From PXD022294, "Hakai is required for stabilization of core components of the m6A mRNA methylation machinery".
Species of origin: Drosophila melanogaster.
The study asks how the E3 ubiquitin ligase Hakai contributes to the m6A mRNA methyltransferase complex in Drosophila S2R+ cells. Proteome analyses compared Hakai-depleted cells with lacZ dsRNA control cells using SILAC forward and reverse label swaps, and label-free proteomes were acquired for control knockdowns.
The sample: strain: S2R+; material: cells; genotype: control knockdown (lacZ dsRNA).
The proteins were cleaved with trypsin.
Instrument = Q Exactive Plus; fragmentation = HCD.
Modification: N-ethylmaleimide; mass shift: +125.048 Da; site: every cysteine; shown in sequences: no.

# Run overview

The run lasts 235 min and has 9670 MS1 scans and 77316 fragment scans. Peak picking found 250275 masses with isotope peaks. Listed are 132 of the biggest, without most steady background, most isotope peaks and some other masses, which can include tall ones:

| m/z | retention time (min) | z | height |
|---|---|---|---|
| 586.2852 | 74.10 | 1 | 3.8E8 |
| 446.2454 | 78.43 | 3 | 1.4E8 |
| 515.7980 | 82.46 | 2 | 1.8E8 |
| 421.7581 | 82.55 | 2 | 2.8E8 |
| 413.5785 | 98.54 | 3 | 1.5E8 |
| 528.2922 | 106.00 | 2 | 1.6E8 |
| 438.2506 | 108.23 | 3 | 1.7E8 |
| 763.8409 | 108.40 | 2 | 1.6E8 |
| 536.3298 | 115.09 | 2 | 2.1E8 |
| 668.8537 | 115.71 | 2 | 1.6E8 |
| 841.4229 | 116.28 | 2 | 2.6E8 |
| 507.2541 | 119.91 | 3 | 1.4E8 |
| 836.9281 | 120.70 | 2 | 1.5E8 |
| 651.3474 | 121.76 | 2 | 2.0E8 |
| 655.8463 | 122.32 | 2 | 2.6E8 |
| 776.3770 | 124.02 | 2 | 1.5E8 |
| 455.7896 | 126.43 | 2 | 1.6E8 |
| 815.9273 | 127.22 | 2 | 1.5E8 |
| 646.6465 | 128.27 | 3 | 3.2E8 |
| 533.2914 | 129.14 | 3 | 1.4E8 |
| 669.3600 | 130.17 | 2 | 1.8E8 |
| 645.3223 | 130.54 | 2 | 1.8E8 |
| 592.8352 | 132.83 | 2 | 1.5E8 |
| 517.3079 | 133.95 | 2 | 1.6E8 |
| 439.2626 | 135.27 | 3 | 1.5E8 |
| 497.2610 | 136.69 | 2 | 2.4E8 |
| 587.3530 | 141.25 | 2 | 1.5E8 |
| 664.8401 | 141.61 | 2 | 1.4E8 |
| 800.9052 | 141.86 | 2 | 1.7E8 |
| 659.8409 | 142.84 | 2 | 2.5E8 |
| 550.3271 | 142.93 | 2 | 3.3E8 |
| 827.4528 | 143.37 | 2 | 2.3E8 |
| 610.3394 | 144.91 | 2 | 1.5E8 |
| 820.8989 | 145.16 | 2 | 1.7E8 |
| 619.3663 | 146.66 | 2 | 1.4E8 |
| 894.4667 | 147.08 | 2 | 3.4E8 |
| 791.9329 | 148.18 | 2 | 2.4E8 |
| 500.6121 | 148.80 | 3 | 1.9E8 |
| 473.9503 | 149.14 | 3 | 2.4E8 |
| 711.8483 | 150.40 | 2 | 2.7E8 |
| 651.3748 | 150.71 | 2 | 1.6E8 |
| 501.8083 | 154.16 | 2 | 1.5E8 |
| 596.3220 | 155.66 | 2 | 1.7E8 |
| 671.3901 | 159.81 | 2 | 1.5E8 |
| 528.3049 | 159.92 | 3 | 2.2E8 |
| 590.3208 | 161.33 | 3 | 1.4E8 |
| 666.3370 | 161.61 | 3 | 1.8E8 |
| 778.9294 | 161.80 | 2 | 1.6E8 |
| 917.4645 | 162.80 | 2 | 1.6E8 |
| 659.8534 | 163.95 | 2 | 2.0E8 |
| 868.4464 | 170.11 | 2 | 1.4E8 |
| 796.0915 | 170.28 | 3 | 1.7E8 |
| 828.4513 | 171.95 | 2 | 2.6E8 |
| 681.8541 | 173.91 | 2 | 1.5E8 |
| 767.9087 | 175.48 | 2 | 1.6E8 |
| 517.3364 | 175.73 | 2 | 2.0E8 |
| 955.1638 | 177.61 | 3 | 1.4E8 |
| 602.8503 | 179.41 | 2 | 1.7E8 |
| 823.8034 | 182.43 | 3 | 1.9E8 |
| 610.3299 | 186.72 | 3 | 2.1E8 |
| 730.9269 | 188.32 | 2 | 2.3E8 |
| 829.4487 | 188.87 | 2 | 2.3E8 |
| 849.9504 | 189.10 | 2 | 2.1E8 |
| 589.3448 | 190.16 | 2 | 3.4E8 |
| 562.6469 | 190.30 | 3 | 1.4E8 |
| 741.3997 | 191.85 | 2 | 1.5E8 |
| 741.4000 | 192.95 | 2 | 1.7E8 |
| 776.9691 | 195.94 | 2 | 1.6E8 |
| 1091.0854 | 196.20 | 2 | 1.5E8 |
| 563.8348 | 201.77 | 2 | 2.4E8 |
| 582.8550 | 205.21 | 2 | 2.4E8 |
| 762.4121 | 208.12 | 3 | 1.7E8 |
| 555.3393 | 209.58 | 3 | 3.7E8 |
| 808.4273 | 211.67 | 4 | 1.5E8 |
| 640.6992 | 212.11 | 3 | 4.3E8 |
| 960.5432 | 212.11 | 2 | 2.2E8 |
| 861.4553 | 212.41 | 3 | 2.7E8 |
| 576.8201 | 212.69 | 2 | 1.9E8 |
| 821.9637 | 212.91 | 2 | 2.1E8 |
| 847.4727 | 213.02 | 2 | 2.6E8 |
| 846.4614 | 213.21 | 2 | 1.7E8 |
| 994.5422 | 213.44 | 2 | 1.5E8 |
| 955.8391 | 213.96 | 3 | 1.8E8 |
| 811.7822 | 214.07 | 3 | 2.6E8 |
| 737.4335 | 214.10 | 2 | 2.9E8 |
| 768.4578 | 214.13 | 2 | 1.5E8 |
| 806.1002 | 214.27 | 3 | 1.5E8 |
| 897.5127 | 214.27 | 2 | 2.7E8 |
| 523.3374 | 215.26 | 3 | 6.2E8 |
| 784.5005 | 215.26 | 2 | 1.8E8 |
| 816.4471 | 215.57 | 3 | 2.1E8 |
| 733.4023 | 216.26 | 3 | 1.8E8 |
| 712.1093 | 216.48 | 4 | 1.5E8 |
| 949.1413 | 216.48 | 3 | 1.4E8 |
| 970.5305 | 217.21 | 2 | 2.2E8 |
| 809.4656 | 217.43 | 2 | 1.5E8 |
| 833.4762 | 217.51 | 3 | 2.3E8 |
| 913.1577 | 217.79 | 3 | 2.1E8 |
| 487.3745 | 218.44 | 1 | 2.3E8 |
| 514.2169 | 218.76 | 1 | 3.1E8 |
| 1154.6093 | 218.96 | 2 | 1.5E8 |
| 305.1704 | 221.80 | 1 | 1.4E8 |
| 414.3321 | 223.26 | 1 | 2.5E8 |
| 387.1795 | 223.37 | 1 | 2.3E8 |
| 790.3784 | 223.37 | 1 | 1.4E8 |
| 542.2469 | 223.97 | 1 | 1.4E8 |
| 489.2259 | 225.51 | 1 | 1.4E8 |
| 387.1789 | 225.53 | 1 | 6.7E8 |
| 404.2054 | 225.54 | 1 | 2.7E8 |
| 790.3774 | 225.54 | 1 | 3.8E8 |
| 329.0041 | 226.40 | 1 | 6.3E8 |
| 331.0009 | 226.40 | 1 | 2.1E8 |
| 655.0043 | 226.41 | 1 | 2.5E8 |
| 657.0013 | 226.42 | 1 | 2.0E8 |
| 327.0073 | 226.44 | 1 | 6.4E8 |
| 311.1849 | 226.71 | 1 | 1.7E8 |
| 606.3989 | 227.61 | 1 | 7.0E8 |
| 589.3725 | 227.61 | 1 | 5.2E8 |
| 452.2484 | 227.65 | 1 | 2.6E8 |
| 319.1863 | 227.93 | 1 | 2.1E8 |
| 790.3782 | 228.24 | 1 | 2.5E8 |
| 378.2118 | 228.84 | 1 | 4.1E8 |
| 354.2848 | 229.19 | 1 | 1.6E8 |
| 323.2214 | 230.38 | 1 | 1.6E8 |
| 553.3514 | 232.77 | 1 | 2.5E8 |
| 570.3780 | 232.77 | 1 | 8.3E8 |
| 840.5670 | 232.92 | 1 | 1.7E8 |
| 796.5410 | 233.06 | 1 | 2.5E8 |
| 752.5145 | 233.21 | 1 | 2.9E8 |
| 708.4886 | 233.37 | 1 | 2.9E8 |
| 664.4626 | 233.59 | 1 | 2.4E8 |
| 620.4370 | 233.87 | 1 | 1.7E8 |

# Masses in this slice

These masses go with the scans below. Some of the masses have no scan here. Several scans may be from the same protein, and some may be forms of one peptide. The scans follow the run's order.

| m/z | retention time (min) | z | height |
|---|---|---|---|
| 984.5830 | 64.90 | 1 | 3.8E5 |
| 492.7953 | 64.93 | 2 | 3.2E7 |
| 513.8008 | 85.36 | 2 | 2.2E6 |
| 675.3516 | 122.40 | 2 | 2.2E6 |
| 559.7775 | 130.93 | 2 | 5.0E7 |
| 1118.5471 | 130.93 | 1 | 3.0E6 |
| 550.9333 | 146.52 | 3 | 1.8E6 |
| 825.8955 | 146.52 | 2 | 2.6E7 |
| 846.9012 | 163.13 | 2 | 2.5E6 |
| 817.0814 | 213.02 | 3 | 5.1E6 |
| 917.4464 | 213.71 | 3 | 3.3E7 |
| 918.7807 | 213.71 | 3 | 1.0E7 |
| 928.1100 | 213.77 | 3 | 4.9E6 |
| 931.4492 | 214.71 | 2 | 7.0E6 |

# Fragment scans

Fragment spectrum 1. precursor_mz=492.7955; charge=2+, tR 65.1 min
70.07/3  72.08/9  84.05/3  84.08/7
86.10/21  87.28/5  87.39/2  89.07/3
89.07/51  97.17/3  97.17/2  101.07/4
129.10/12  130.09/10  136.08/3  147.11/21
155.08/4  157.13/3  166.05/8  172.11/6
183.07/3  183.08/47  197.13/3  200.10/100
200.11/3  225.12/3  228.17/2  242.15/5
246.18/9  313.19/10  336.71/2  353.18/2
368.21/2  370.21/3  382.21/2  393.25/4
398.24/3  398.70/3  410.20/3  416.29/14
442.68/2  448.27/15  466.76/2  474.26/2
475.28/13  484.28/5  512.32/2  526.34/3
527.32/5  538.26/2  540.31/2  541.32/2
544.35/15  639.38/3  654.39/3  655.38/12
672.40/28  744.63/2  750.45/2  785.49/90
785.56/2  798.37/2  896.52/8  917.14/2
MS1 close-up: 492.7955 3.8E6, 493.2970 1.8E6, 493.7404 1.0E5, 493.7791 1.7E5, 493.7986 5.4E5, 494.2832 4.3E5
Best hit: AQLQQGLVK
Assignment confidence: 99%
Other contenders: none
Marked peaks:
* 72.08 = immonium V
* 84.05 = immonium Q-NH3
* 84.08 = immonium K-NH3
* 86.10 = immonium L/I
* 101.07 = immonium Q
* 129.10 = y1-H2O
* 130.09 = y1-NH3
* 147.11 = y1
* 172.11 = a2
* 183.08 = b2-NH3
* 200.10 = b2
* 228.17 = y2-H2O
* 242.15 = internal-QL
* 246.18 = y2
* 313.19 = b3
* 336.71 = y6^2
* 370.21 = internal-QLQ
* 393.25 = y7^2
* 398.24 = internal-QGLV
* 416.29 = y4
* 484.28 = p-NH3^2
* 527.32 = y5-NH3
* 544.35 = y5
* 655.38 = y6-NH3
* 672.40 = y6
* 785.49 = y7
* 896.52 = y8-NH3

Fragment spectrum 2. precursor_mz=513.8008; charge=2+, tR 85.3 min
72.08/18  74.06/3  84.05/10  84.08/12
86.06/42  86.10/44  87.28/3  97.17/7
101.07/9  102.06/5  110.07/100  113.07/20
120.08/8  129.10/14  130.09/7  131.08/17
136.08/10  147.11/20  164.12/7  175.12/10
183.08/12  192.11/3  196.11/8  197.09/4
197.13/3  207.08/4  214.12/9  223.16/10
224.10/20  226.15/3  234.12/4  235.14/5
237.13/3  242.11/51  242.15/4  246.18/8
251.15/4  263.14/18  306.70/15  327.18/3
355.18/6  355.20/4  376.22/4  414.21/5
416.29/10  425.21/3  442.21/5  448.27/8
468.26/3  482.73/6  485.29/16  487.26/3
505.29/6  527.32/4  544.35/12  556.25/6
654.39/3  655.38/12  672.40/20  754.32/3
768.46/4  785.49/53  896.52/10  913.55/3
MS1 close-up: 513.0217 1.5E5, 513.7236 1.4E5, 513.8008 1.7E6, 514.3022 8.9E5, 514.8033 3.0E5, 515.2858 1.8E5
Relative to scan 1, this peptide measures about 42.01 Da heavier. The peaks in common include scan 1's y1, y2, y4, y5, y6 and y7. Shifted by that mass: scan 1's b2 to 242.11, b3 to 355.20.
Best hit: (ac)-AQLQQGLVK
Assignment confidence: 85%
Other contenders: anything else [15%]
Marked peaks:
* 72.08 = immonium V
* 84.05 = immonium Q-NH3
* 84.08 = immonium K-NH3
* 86.06 = a1
* 86.10 = immonium L/I
* 101.07 = immonium Q
* 129.10 = y1-H2O
* 130.09 = y1-NH3
* 147.11 = y1
* 214.12 = a2
* 224.10 = b2-H2O
* 242.11 = b2
* 242.15 = internal-QL
* 246.18 = y2
* 355.20 = b3
* 416.29 = y4
* 505.29 = p-NH3^2
* 527.32 = y5-NH3
* 544.35 = y5
* 655.38 = y6-NH3
* 672.40 = y6
* 768.46 = y7-NH3
* 785.49 = y7
* 896.52 = y8-NH3
* 913.55 = y8

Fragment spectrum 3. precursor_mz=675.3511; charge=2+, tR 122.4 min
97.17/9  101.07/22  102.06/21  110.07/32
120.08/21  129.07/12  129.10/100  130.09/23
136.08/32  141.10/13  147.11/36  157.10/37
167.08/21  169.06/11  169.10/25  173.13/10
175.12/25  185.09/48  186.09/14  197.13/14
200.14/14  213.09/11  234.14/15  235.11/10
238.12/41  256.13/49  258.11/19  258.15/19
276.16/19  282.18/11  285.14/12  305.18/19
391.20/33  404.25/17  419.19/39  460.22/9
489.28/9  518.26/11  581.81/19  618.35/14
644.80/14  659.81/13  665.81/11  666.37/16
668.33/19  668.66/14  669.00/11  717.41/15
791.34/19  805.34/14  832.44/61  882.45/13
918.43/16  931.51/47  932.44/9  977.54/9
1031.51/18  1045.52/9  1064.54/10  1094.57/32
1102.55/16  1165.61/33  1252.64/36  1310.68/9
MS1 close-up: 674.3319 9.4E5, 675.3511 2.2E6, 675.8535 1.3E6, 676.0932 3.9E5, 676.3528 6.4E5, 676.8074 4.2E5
Best hit: PSAYVDVVDVASK
Assignment confidence: 99%
Other contenders: none
Marked peaks:
* 129.10 = y1-H2O
* 130.09 = y1-NH3
* 136.08 = immonium Y
* 147.11 = y1
* 157.10 = a2
* 167.08 = b2-H2O
* 185.09 = b2
* 234.14 = y2
* 235.11 = internal-AY
* 238.12 = b3-H2O
* 256.13 = b3
* 258.15 = internal-VAS
* 305.18 = y3
* 391.20 = a4
* 404.25 = y4
* 419.19 = b4
* 518.26 = b5
* 618.35 = y6
* 717.41 = y7
* 832.44 = y8
* 931.51 = y9
* 1045.52 = b10
* 1094.57 = y10
* 1165.61 = y11
* 1252.64 = y12

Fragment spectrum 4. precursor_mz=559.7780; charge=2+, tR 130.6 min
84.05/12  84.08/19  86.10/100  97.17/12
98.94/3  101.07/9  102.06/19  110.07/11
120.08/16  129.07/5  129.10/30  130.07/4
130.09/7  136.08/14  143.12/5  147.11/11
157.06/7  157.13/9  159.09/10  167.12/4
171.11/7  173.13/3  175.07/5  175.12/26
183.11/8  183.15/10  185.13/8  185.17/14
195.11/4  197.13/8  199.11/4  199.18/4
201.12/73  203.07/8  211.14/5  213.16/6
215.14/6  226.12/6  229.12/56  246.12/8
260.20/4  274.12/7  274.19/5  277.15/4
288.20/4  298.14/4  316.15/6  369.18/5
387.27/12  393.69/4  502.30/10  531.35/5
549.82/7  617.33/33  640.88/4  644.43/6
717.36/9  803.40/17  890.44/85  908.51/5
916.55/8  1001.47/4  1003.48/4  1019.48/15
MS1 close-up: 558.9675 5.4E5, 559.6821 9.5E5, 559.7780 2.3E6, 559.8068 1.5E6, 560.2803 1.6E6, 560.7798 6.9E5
Best hit: VESWDDLVR
Assignment confidence: 99%
Other contenders: none
Marked peaks:
* 84.05 = immonium E-H2O
* 86.10 = immonium L/I
* 102.06 = immonium E
* 159.09 = immonium W
* 175.12 = y1
* 185.17 = internal-LV-CO
* 201.12 = a2
* 213.16 = internal-LV
* 229.12 = b2
* 246.12 = internal-SW-CO
* 274.12 = internal-SW
* 274.19 = y2
* 298.14 = b3-H2O
* 316.15 = b3
* 387.27 = y3
* 393.69 = y6-NH3^2
* 502.30 = y4
* 617.33 = y5
* 803.40 = y6
* 890.44 = y7
* 1001.47 = y8-H2O
* 1019.48 = y8

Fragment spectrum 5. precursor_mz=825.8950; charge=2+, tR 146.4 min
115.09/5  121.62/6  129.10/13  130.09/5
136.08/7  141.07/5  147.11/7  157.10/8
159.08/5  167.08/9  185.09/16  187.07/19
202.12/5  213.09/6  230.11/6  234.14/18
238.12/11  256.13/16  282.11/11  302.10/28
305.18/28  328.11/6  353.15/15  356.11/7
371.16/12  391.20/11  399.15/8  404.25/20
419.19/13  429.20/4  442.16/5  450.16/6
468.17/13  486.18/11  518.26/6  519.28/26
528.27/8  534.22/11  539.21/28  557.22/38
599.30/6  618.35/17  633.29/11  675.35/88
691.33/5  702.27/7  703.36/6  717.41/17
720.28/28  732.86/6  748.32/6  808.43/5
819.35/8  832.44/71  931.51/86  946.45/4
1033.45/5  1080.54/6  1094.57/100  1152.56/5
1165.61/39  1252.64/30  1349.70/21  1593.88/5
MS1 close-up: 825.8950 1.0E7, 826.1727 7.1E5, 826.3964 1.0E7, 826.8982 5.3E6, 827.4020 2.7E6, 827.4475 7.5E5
Against scan 3, the neutral mass is about 301.09 Da heavier. Shared peaks include scan 3's y4, y6, y7, y8, y9, y10, y11 and y12. Shifted by that mass: scan 3's b2 to 486.18 (b5 here), b3 to 557.22 (b6 here), b4 to 720.28 (b7 here), b5 to 819.35 (b8 here).
Best hit: ADDPSAYVDVVDVASK
Assignment confidence: 99%
Other contenders: none
Marked peaks:
* 129.10 = y1-H2O
* 130.09 = y1-NH3
* 136.08 = immonium Y
* 147.11 = y1
* 157.10 = internal-PS-CO
* 159.08 = a2
* 167.08 = internal-PS-H2O
* 185.09 = internal-PS
* 187.07 = b2
* 213.09 = internal-DP
* 234.14 = y2
* 238.12 = internal-PSA-H2O
* 256.13 = internal-PSA
* 302.10 = b3
* 305.18 = y3
* 328.11 = internal-DDP
* 371.16 = a4
* 399.15 = b4
* 404.25 = y4
* 419.19 = internal-PSAY
* 429.20 = internal-DVVD
* 468.17 = b5-H2O
* 486.18 = b5
* 518.26 = internal-PSAYV
* 519.28 = y5
* 539.21 = b6-H2O
* 557.22 = b6
* 618.35 = y6
* 633.29 = internal-PSAYVD
* 675.35 = y13^2
* 702.27 = b7-H2O
* 717.41 = y7
* 720.28 = b7
* 732.86 = y14^2
* 819.35 = b8
* 832.44 = y8
* 931.51 = y9
* 1033.45 = b10
* 1094.57 = y10
* 1165.61 = y11
* 1252.64 = y12
* 1349.70 = y13

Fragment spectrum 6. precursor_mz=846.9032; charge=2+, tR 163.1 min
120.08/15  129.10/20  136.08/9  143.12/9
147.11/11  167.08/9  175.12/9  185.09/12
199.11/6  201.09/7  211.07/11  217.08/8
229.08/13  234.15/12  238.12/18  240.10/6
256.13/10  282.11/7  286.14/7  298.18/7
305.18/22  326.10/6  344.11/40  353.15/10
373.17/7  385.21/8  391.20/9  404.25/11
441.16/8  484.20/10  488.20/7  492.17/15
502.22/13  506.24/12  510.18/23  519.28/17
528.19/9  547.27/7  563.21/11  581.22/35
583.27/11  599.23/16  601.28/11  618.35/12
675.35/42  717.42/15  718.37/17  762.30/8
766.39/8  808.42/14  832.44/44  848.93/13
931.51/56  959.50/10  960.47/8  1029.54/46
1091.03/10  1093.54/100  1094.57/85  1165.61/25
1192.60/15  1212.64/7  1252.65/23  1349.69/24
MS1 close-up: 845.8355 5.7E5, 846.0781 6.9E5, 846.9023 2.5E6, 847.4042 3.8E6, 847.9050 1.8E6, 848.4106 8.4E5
Compared with scan 5, the neutral mass is about 42.02 Da heavier. The peaks in common include scan 5's y7, y8, y9, y10, y11, y12, y13 and y13^2. Moved by the same mass: that scan's b2 to 229.08, b3 to 344.11, b4 to 441.16, b5 to 528.19, b6 to 599.23.
Best hit: (ac)-ADDPSAYVDVVDVASK
Assignment confidence: 85%
Other contenders: anything else [15%]
Marked peaks:
* 129.10 = y1-H2O
* 136.08 = immonium Y
* 147.11 = y1
* 167.08 = internal-PS-H2O
* 185.09 = internal-PS
* 201.09 = a2
* 211.07 = b2-H2O
* 229.08 = b2
* 234.15 = y2
* 238.12 = internal-PSA-H2O
* 256.13 = internal-PSA
* 286.14 = internal-DVA
* 305.18 = y3
* 326.10 = b3-H2O
* 344.11 = b3
* 373.17 = internal-DVAS
* 385.21 = internal-VDVA
* 404.25 = y4
* 441.16 = b4
* 510.18 = b5-H2O
* 519.28 = y5
* 528.19 = b5
* 581.22 = b6-H2O
* 599.23 = b6
* 618.35 = y6
* 675.35 = y13^2
* 717.42 = y7
* 762.30 = b7
* 832.44 = y8
* 931.51 = y9
* 1094.57 = y10
* 1165.61 = y11
* 1252.65 = y12
* 1349.69 = y13

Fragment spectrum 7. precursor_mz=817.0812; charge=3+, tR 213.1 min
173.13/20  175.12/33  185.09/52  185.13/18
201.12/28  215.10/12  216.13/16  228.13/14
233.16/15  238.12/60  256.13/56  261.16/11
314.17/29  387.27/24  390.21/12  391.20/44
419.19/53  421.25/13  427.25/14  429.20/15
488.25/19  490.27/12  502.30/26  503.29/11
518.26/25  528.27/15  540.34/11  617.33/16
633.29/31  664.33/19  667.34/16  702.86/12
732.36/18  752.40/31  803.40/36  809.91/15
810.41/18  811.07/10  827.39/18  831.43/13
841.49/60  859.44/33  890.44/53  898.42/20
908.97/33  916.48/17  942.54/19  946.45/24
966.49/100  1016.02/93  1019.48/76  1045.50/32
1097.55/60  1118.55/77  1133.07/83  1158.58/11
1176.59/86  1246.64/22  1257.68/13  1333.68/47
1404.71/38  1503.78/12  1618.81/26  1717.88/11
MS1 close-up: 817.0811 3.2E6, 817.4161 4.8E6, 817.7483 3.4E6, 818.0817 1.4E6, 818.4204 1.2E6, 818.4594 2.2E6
Relative to scan 3, the neutral mass is about 1099.53 Da heavier. The peaks in common include that scan's b2, b3, b4 and b5. Shifted by that mass: that scan's y1 to 1246.64 (y10 here), y2 to 1333.68 (y11 here), y3 to 1404.71 (y12 here), y4 to 1503.78 (y13 here), y6 to 1717.88 (y15 here).
Best hit: PSAYVDVVDVASKVESWDDLVR
Assignment confidence: 99%
Other contenders: none
Marked peaks:
* 175.12 = y1
* 185.09 = b2
* 215.10 = internal-VD
* 216.13 = internal-SK
* 228.13 = a3
* 238.12 = b3-H2O
* 256.13 = b3
* 314.17 = internal-VDV
* 387.27 = y3
* 391.20 = a4
* 419.19 = b4
* 429.20 = internal-DVVD
* 490.27 = a5
* 502.30 = y4
* 518.26 = b5
* 617.33 = y5
* 633.29 = b6
* 667.34 = y11^2
* 702.86 = y12^2
* 732.36 = b7
* 752.40 = y13^2
* 803.40 = y6
* 809.91 = y14^2
* 810.41 = y14^2+i
* 811.07 = p-H2O^3
* 831.43 = b8
* 859.44 = y15^2
* 890.44 = y7
* 908.97 = y16^2
* 946.45 = b9
* 966.49 = y17^2
* 1016.02 = y18^2
* 1019.48 = y8
* 1097.55 = y19^2
* 1118.55 = y9
* 1133.07 = y20^2
* 1176.59 = y21^2
* 1246.64 = y10
* 1333.68 = y11
* 1404.71 = y12
* 1503.78 = y13
* 1618.81 = y14
* 1717.88 = y15

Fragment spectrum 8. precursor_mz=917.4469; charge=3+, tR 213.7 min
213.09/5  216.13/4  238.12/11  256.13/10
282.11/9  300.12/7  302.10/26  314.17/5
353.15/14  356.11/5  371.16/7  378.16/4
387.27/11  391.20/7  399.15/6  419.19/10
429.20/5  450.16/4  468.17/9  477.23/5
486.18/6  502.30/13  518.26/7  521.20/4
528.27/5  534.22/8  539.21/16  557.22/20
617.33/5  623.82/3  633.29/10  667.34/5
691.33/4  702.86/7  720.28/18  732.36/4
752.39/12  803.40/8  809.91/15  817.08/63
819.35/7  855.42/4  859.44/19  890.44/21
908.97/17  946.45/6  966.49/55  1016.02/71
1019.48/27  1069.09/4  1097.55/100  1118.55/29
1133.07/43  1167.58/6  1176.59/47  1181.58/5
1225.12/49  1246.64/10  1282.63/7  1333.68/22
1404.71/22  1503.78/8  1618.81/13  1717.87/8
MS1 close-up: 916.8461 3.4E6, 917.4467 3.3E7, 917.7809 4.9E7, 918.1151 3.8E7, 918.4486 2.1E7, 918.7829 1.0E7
Against scan 7, the neutral mass is about 301.10 Da heavier. Recurring here: that scan's y15, y15^2, y16^2, y17^2, y18^2, y19^2, y20^2 and y21^2. Shifted by that mass: that scan's b2 to 486.18 (b5 here), b3 to 557.22 (b6 here), b4 to 720.28 (b7 here), b5 to 819.35 (b8 here).
Best hit: ADDPSAYVDVVDVASKVESWDDLVR
Assignment confidence: 99%
Other contenders: none
Marked peaks:
* 213.09 = internal-DP
* 216.13 = internal-SK
* 238.12 = internal-PSA-H2O
* 256.13 = internal-PSA
* 282.11 = internal-DPS-H2O
* 300.12 = internal-DPS
* 302.10 = b3
* 314.17 = internal-VDV
* 371.16 = a4
* 378.16 = internal-YVD
* 387.27 = y3
* 399.15 = b4
* 419.19 = internal-PSAY
* 429.20 = internal-DVVD
* 468.17 = b5-H2O
* 477.23 = internal-YVDV
* 486.18 = b5
* 502.30 = y4
* 518.26 = internal-PSAYV
* 539.21 = b6-H2O
* 557.22 = b6
* 617.33 = y5
* 623.82 = y10^2
* 633.29 = internal-PSAYVD
* 667.34 = y11^2
* 702.86 = y12^2
* 720.28 = b7
* 752.39 = y13^2
* 803.40 = y6
* 809.91 = y14^2
* 817.08 = y22^3
* 819.35 = b8
* 855.42 = y23^3
* 859.44 = y15^2
* 890.44 = y7
* 908.97 = y16^2
* 966.49 = y17^2
* 1016.02 = y18^2
* 1019.48 = y8
* 1097.55 = y19^2
* 1118.55 = y9
* 1133.07 = y20^2
* 1167.58 = y21-H2O^2
* 1176.59 = y21^2
* 1225.12 = y22^2
* 1246.64 = y10
* 1282.63 = y23^2
* 1333.68 = y11
* 1404.71 = y12
* 1503.78 = y13
* 1618.81 = y14
* 1717.87 = y15

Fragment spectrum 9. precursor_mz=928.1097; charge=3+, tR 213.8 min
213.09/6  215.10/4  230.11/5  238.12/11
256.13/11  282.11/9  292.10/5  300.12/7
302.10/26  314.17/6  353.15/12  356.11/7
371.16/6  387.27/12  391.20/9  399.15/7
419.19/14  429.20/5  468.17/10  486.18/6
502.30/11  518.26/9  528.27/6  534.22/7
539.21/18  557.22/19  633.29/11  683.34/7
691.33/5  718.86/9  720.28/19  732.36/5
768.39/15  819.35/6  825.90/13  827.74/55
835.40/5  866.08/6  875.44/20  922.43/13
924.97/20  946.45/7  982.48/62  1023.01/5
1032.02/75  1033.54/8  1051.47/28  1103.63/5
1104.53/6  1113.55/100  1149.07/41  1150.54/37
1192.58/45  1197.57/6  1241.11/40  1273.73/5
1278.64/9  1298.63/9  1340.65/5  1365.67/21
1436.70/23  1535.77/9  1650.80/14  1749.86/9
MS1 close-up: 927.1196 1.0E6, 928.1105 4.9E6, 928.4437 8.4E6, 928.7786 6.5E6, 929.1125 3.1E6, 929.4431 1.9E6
Against scan 8, this peptide measures about 31.99 Da heavier. Recurring here: scan 8's b3, b4, b5, b6, b7, b8, y3 and y4. Shifted by that mass: scan 8's y6 to 835.40, y7 to 922.43, y8 to 1051.47, y9 to 1150.54, y10 to 1278.64.
Best hit: ADDPSAYVDVVDVASKVESW(diox)DDLVR
Assignment confidence: 90%
Other contenders: none
Marked peaks:
* 213.09 = internal-DP
* 215.10 = internal-VD
* 238.12 = internal-PSA-H2O
* 256.13 = internal-PSA
* 282.11 = internal-DPS-H2O
* 300.12 = internal-DPS
* 302.10 = b3
* 314.17 = internal-VDV
* 371.16 = a4
* 387.27 = y3
* 399.15 = b4
* 419.19 = internal-PSAY
* 429.20 = internal-DVVD
* 468.17 = b5-H2O
* 486.18 = b5
* 502.30 = y4
* 518.26 = internal-PSAYV
* 534.22 = internal-VESW(diox)
* 539.21 = b6-H2O
* 557.22 = b6
* 633.29 = internal-PSAYVD
* 683.34 = y11^2
* 718.86 = y12^2
* 720.28 = b7
* 768.39 = y13^2
* 819.35 = b8
* 825.90 = y14^2
* 827.74 = y22^3
* 835.40 = y6
* 866.08 = y23^3
* 875.44 = y15^2
* 922.43 = y7
* 924.97 = y16^2
* 982.48 = y17^2
* 1023.01 = y18-H2O^2
* 1032.02 = y18^2
* 1051.47 = y8
* 1113.55 = y19^2
* 1149.07 = y20^2
* 1150.54 = y9
* 1192.58 = y21^2
* 1241.11 = y22^2
* 1278.64 = y10
* 1298.63 = y23^2
* 1365.67 = y11
* 1436.70 = y12
* 1535.77 = y13
* 1650.80 = y14
* 1749.86 = y15

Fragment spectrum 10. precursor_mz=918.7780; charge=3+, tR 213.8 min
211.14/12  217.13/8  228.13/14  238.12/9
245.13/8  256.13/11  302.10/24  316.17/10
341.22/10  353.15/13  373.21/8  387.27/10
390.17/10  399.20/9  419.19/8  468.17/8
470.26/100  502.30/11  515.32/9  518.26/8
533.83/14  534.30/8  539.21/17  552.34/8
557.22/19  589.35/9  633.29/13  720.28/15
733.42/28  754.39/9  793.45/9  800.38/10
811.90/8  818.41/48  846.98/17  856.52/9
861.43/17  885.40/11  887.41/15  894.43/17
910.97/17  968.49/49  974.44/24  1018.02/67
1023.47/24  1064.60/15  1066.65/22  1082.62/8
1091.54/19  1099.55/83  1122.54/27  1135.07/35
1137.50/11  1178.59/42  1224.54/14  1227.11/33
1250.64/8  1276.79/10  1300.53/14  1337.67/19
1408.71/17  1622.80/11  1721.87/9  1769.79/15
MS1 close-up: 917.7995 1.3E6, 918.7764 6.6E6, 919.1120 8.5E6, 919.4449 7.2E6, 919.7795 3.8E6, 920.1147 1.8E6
Compared with scan 8, the neutral mass is about 3.99 Da heavier. The peaks in common include scan 8's b3, b6, b7, y3 and y4. Moved by the same mass: scan 8's y7 to 894.43, y8 to 1023.47, y9 to 1122.54, y10 to 1250.64, y11 to 1337.67.
Best hit: ADDPSAYVDVVDVASKVESW(kyn)DDLVR
Assignment confidence: 85%
Other contenders: anything else [15%]
Marked peaks:
* 238.12 = internal-PSA-H2O
* 256.13 = internal-PSA
* 302.10 = b3
* 387.27 = y3
* 419.19 = internal-PSAY
* 468.17 = b5-H2O
* 502.30 = y4
* 518.26 = internal-PSAYV
* 539.21 = b6-H2O
* 557.22 = b6
* 633.29 = internal-PSAYVD
* 720.28 = b7
* 754.39 = y13^2
* 811.90 = y14^2
* 818.41 = y22^3
* 861.43 = y15^2
* 894.43 = y7
* 910.97 = y16^2
* 968.49 = y17^2
* 1018.02 = y18^2
* 1023.47 = y8
* 1099.55 = y19^2
* 1122.54 = y9
* 1135.07 = y20^2
* 1178.59 = y21^2
* 1227.11 = y22^2
* 1250.64 = y10
* 1337.67 = y11
* 1408.71 = y12
* 1622.80 = y14
* 1721.87 = y15

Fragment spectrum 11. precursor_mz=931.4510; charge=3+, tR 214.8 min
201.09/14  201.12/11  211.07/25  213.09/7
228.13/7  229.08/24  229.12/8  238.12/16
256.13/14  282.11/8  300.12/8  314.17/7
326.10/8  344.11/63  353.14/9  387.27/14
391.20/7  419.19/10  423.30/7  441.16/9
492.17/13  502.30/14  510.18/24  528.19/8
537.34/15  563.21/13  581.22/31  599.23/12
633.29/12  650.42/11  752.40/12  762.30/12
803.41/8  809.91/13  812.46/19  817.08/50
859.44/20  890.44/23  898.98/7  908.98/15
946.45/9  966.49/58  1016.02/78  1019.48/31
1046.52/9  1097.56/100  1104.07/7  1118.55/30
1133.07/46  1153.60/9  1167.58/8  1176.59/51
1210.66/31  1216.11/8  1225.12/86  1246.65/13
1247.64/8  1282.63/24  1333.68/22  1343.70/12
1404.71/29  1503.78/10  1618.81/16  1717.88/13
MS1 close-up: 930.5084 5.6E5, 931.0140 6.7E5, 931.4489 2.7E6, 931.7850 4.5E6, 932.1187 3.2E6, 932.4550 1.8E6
Relative to scan 8, the neutral mass is about 42.01 Da heavier. Shared peaks include that scan's y17^2, y18^2, y19^2, y20^2, y21^2, y22^2, y22^3 and y23^2. Shifted by that mass: that scan's b3 to 344.11, b4 to 441.16, b5 to 528.19, b6 to 599.23, b7 to 762.30.
Best hit: (ac)-ADDPSAYVDVVDVASKVESWDDLVR
Assignment confidence: 85%
Other contenders: anything else [15%]
Marked peaks:
* 201.09 = a2
* 201.12 = internal-VE-CO
* 211.07 = b2-H2O
* 213.09 = internal-DP
* 229.08 = b2
* 229.12 = internal-VE
* 238.12 = internal-PSA-H2O
* 256.13 = internal-PSA
* 282.11 = internal-DPS-H2O
* 300.12 = internal-DPS
* 314.17 = internal-VDV
* 326.10 = b3-H2O
* 344.11 = b3
* 387.27 = y3
* 419.19 = internal-PSAY
* 441.16 = b4
* 502.30 = y4
* 510.18 = b5-H2O
* 528.19 = b5
* 581.22 = b6-H2O
* 599.23 = b6
* 633.29 = internal-PSAYVD
* 752.40 = y13^2
* 762.30 = b7
* 803.41 = y6
* 809.91 = y14^2
* 817.08 = y22^3
* 859.44 = y15^2
* 890.44 = y7
* 908.98 = y16^2
* 966.49 = y17^2
* 1016.02 = y18^2
* 1019.48 = y8
* 1097.56 = y19^2
* 1118.55 = y9
* 1133.07 = y20^2
* 1167.58 = y21-H2O^2
* 1176.59 = y21^2
* 1216.11 = y22-H2O^2
* 1225.12 = y22^2
* 1246.65 = y10
* 1282.63 = y23^2
* 1333.68 = y11
* 1404.71 = y12
* 1503.78 = y13
* 1618.81 = y14
* 1717.88 = y15

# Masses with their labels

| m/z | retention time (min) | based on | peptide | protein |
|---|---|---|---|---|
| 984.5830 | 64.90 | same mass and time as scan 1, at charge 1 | AQLQQGLVK | Chc |
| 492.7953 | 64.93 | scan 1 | AQLQQGLVK | Chc |
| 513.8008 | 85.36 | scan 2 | (ac)-AQLQQGLVK | Chc |
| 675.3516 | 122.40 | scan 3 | PSAYVDVVDVASK | Chc |
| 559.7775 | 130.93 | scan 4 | VESWDDLVR | Chc |
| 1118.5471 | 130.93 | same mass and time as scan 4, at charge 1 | VESWDDLVR | Chc |
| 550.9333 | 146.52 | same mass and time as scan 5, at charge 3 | ADDPSAYVDVVDVASK | Chc |
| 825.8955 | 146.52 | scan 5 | ADDPSAYVDVVDVASK | Chc |
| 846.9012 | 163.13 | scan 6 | (ac)-ADDPSAYVDVVDVASK | Chc |
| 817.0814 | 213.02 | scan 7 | PSAYVDVVDVASKVESWDDLVR | Chc |
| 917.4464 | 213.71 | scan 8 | ADDPSAYVDVVDVASKVESWDDLVR | Chc |
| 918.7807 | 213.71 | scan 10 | ADDPSAYVDVVDVASKVESW(kyn)DDLVR | Chc |
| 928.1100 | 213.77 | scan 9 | ADDPSAYVDVVDVASKVESW(diox)DDLVR | Chc |
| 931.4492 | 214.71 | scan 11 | (ac)-ADDPSAYVDVVDVASKVESWDDLVR | Chc |

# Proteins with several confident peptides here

- Scans 1, 2, 3, 4, 5, 6, 7, 8, 9, 10 and 11: 6 peptides of Clathrin heavy chain (Chc, P29742). These scans cover residues 1115-1123 and 1132-1156 of its 1678 residues.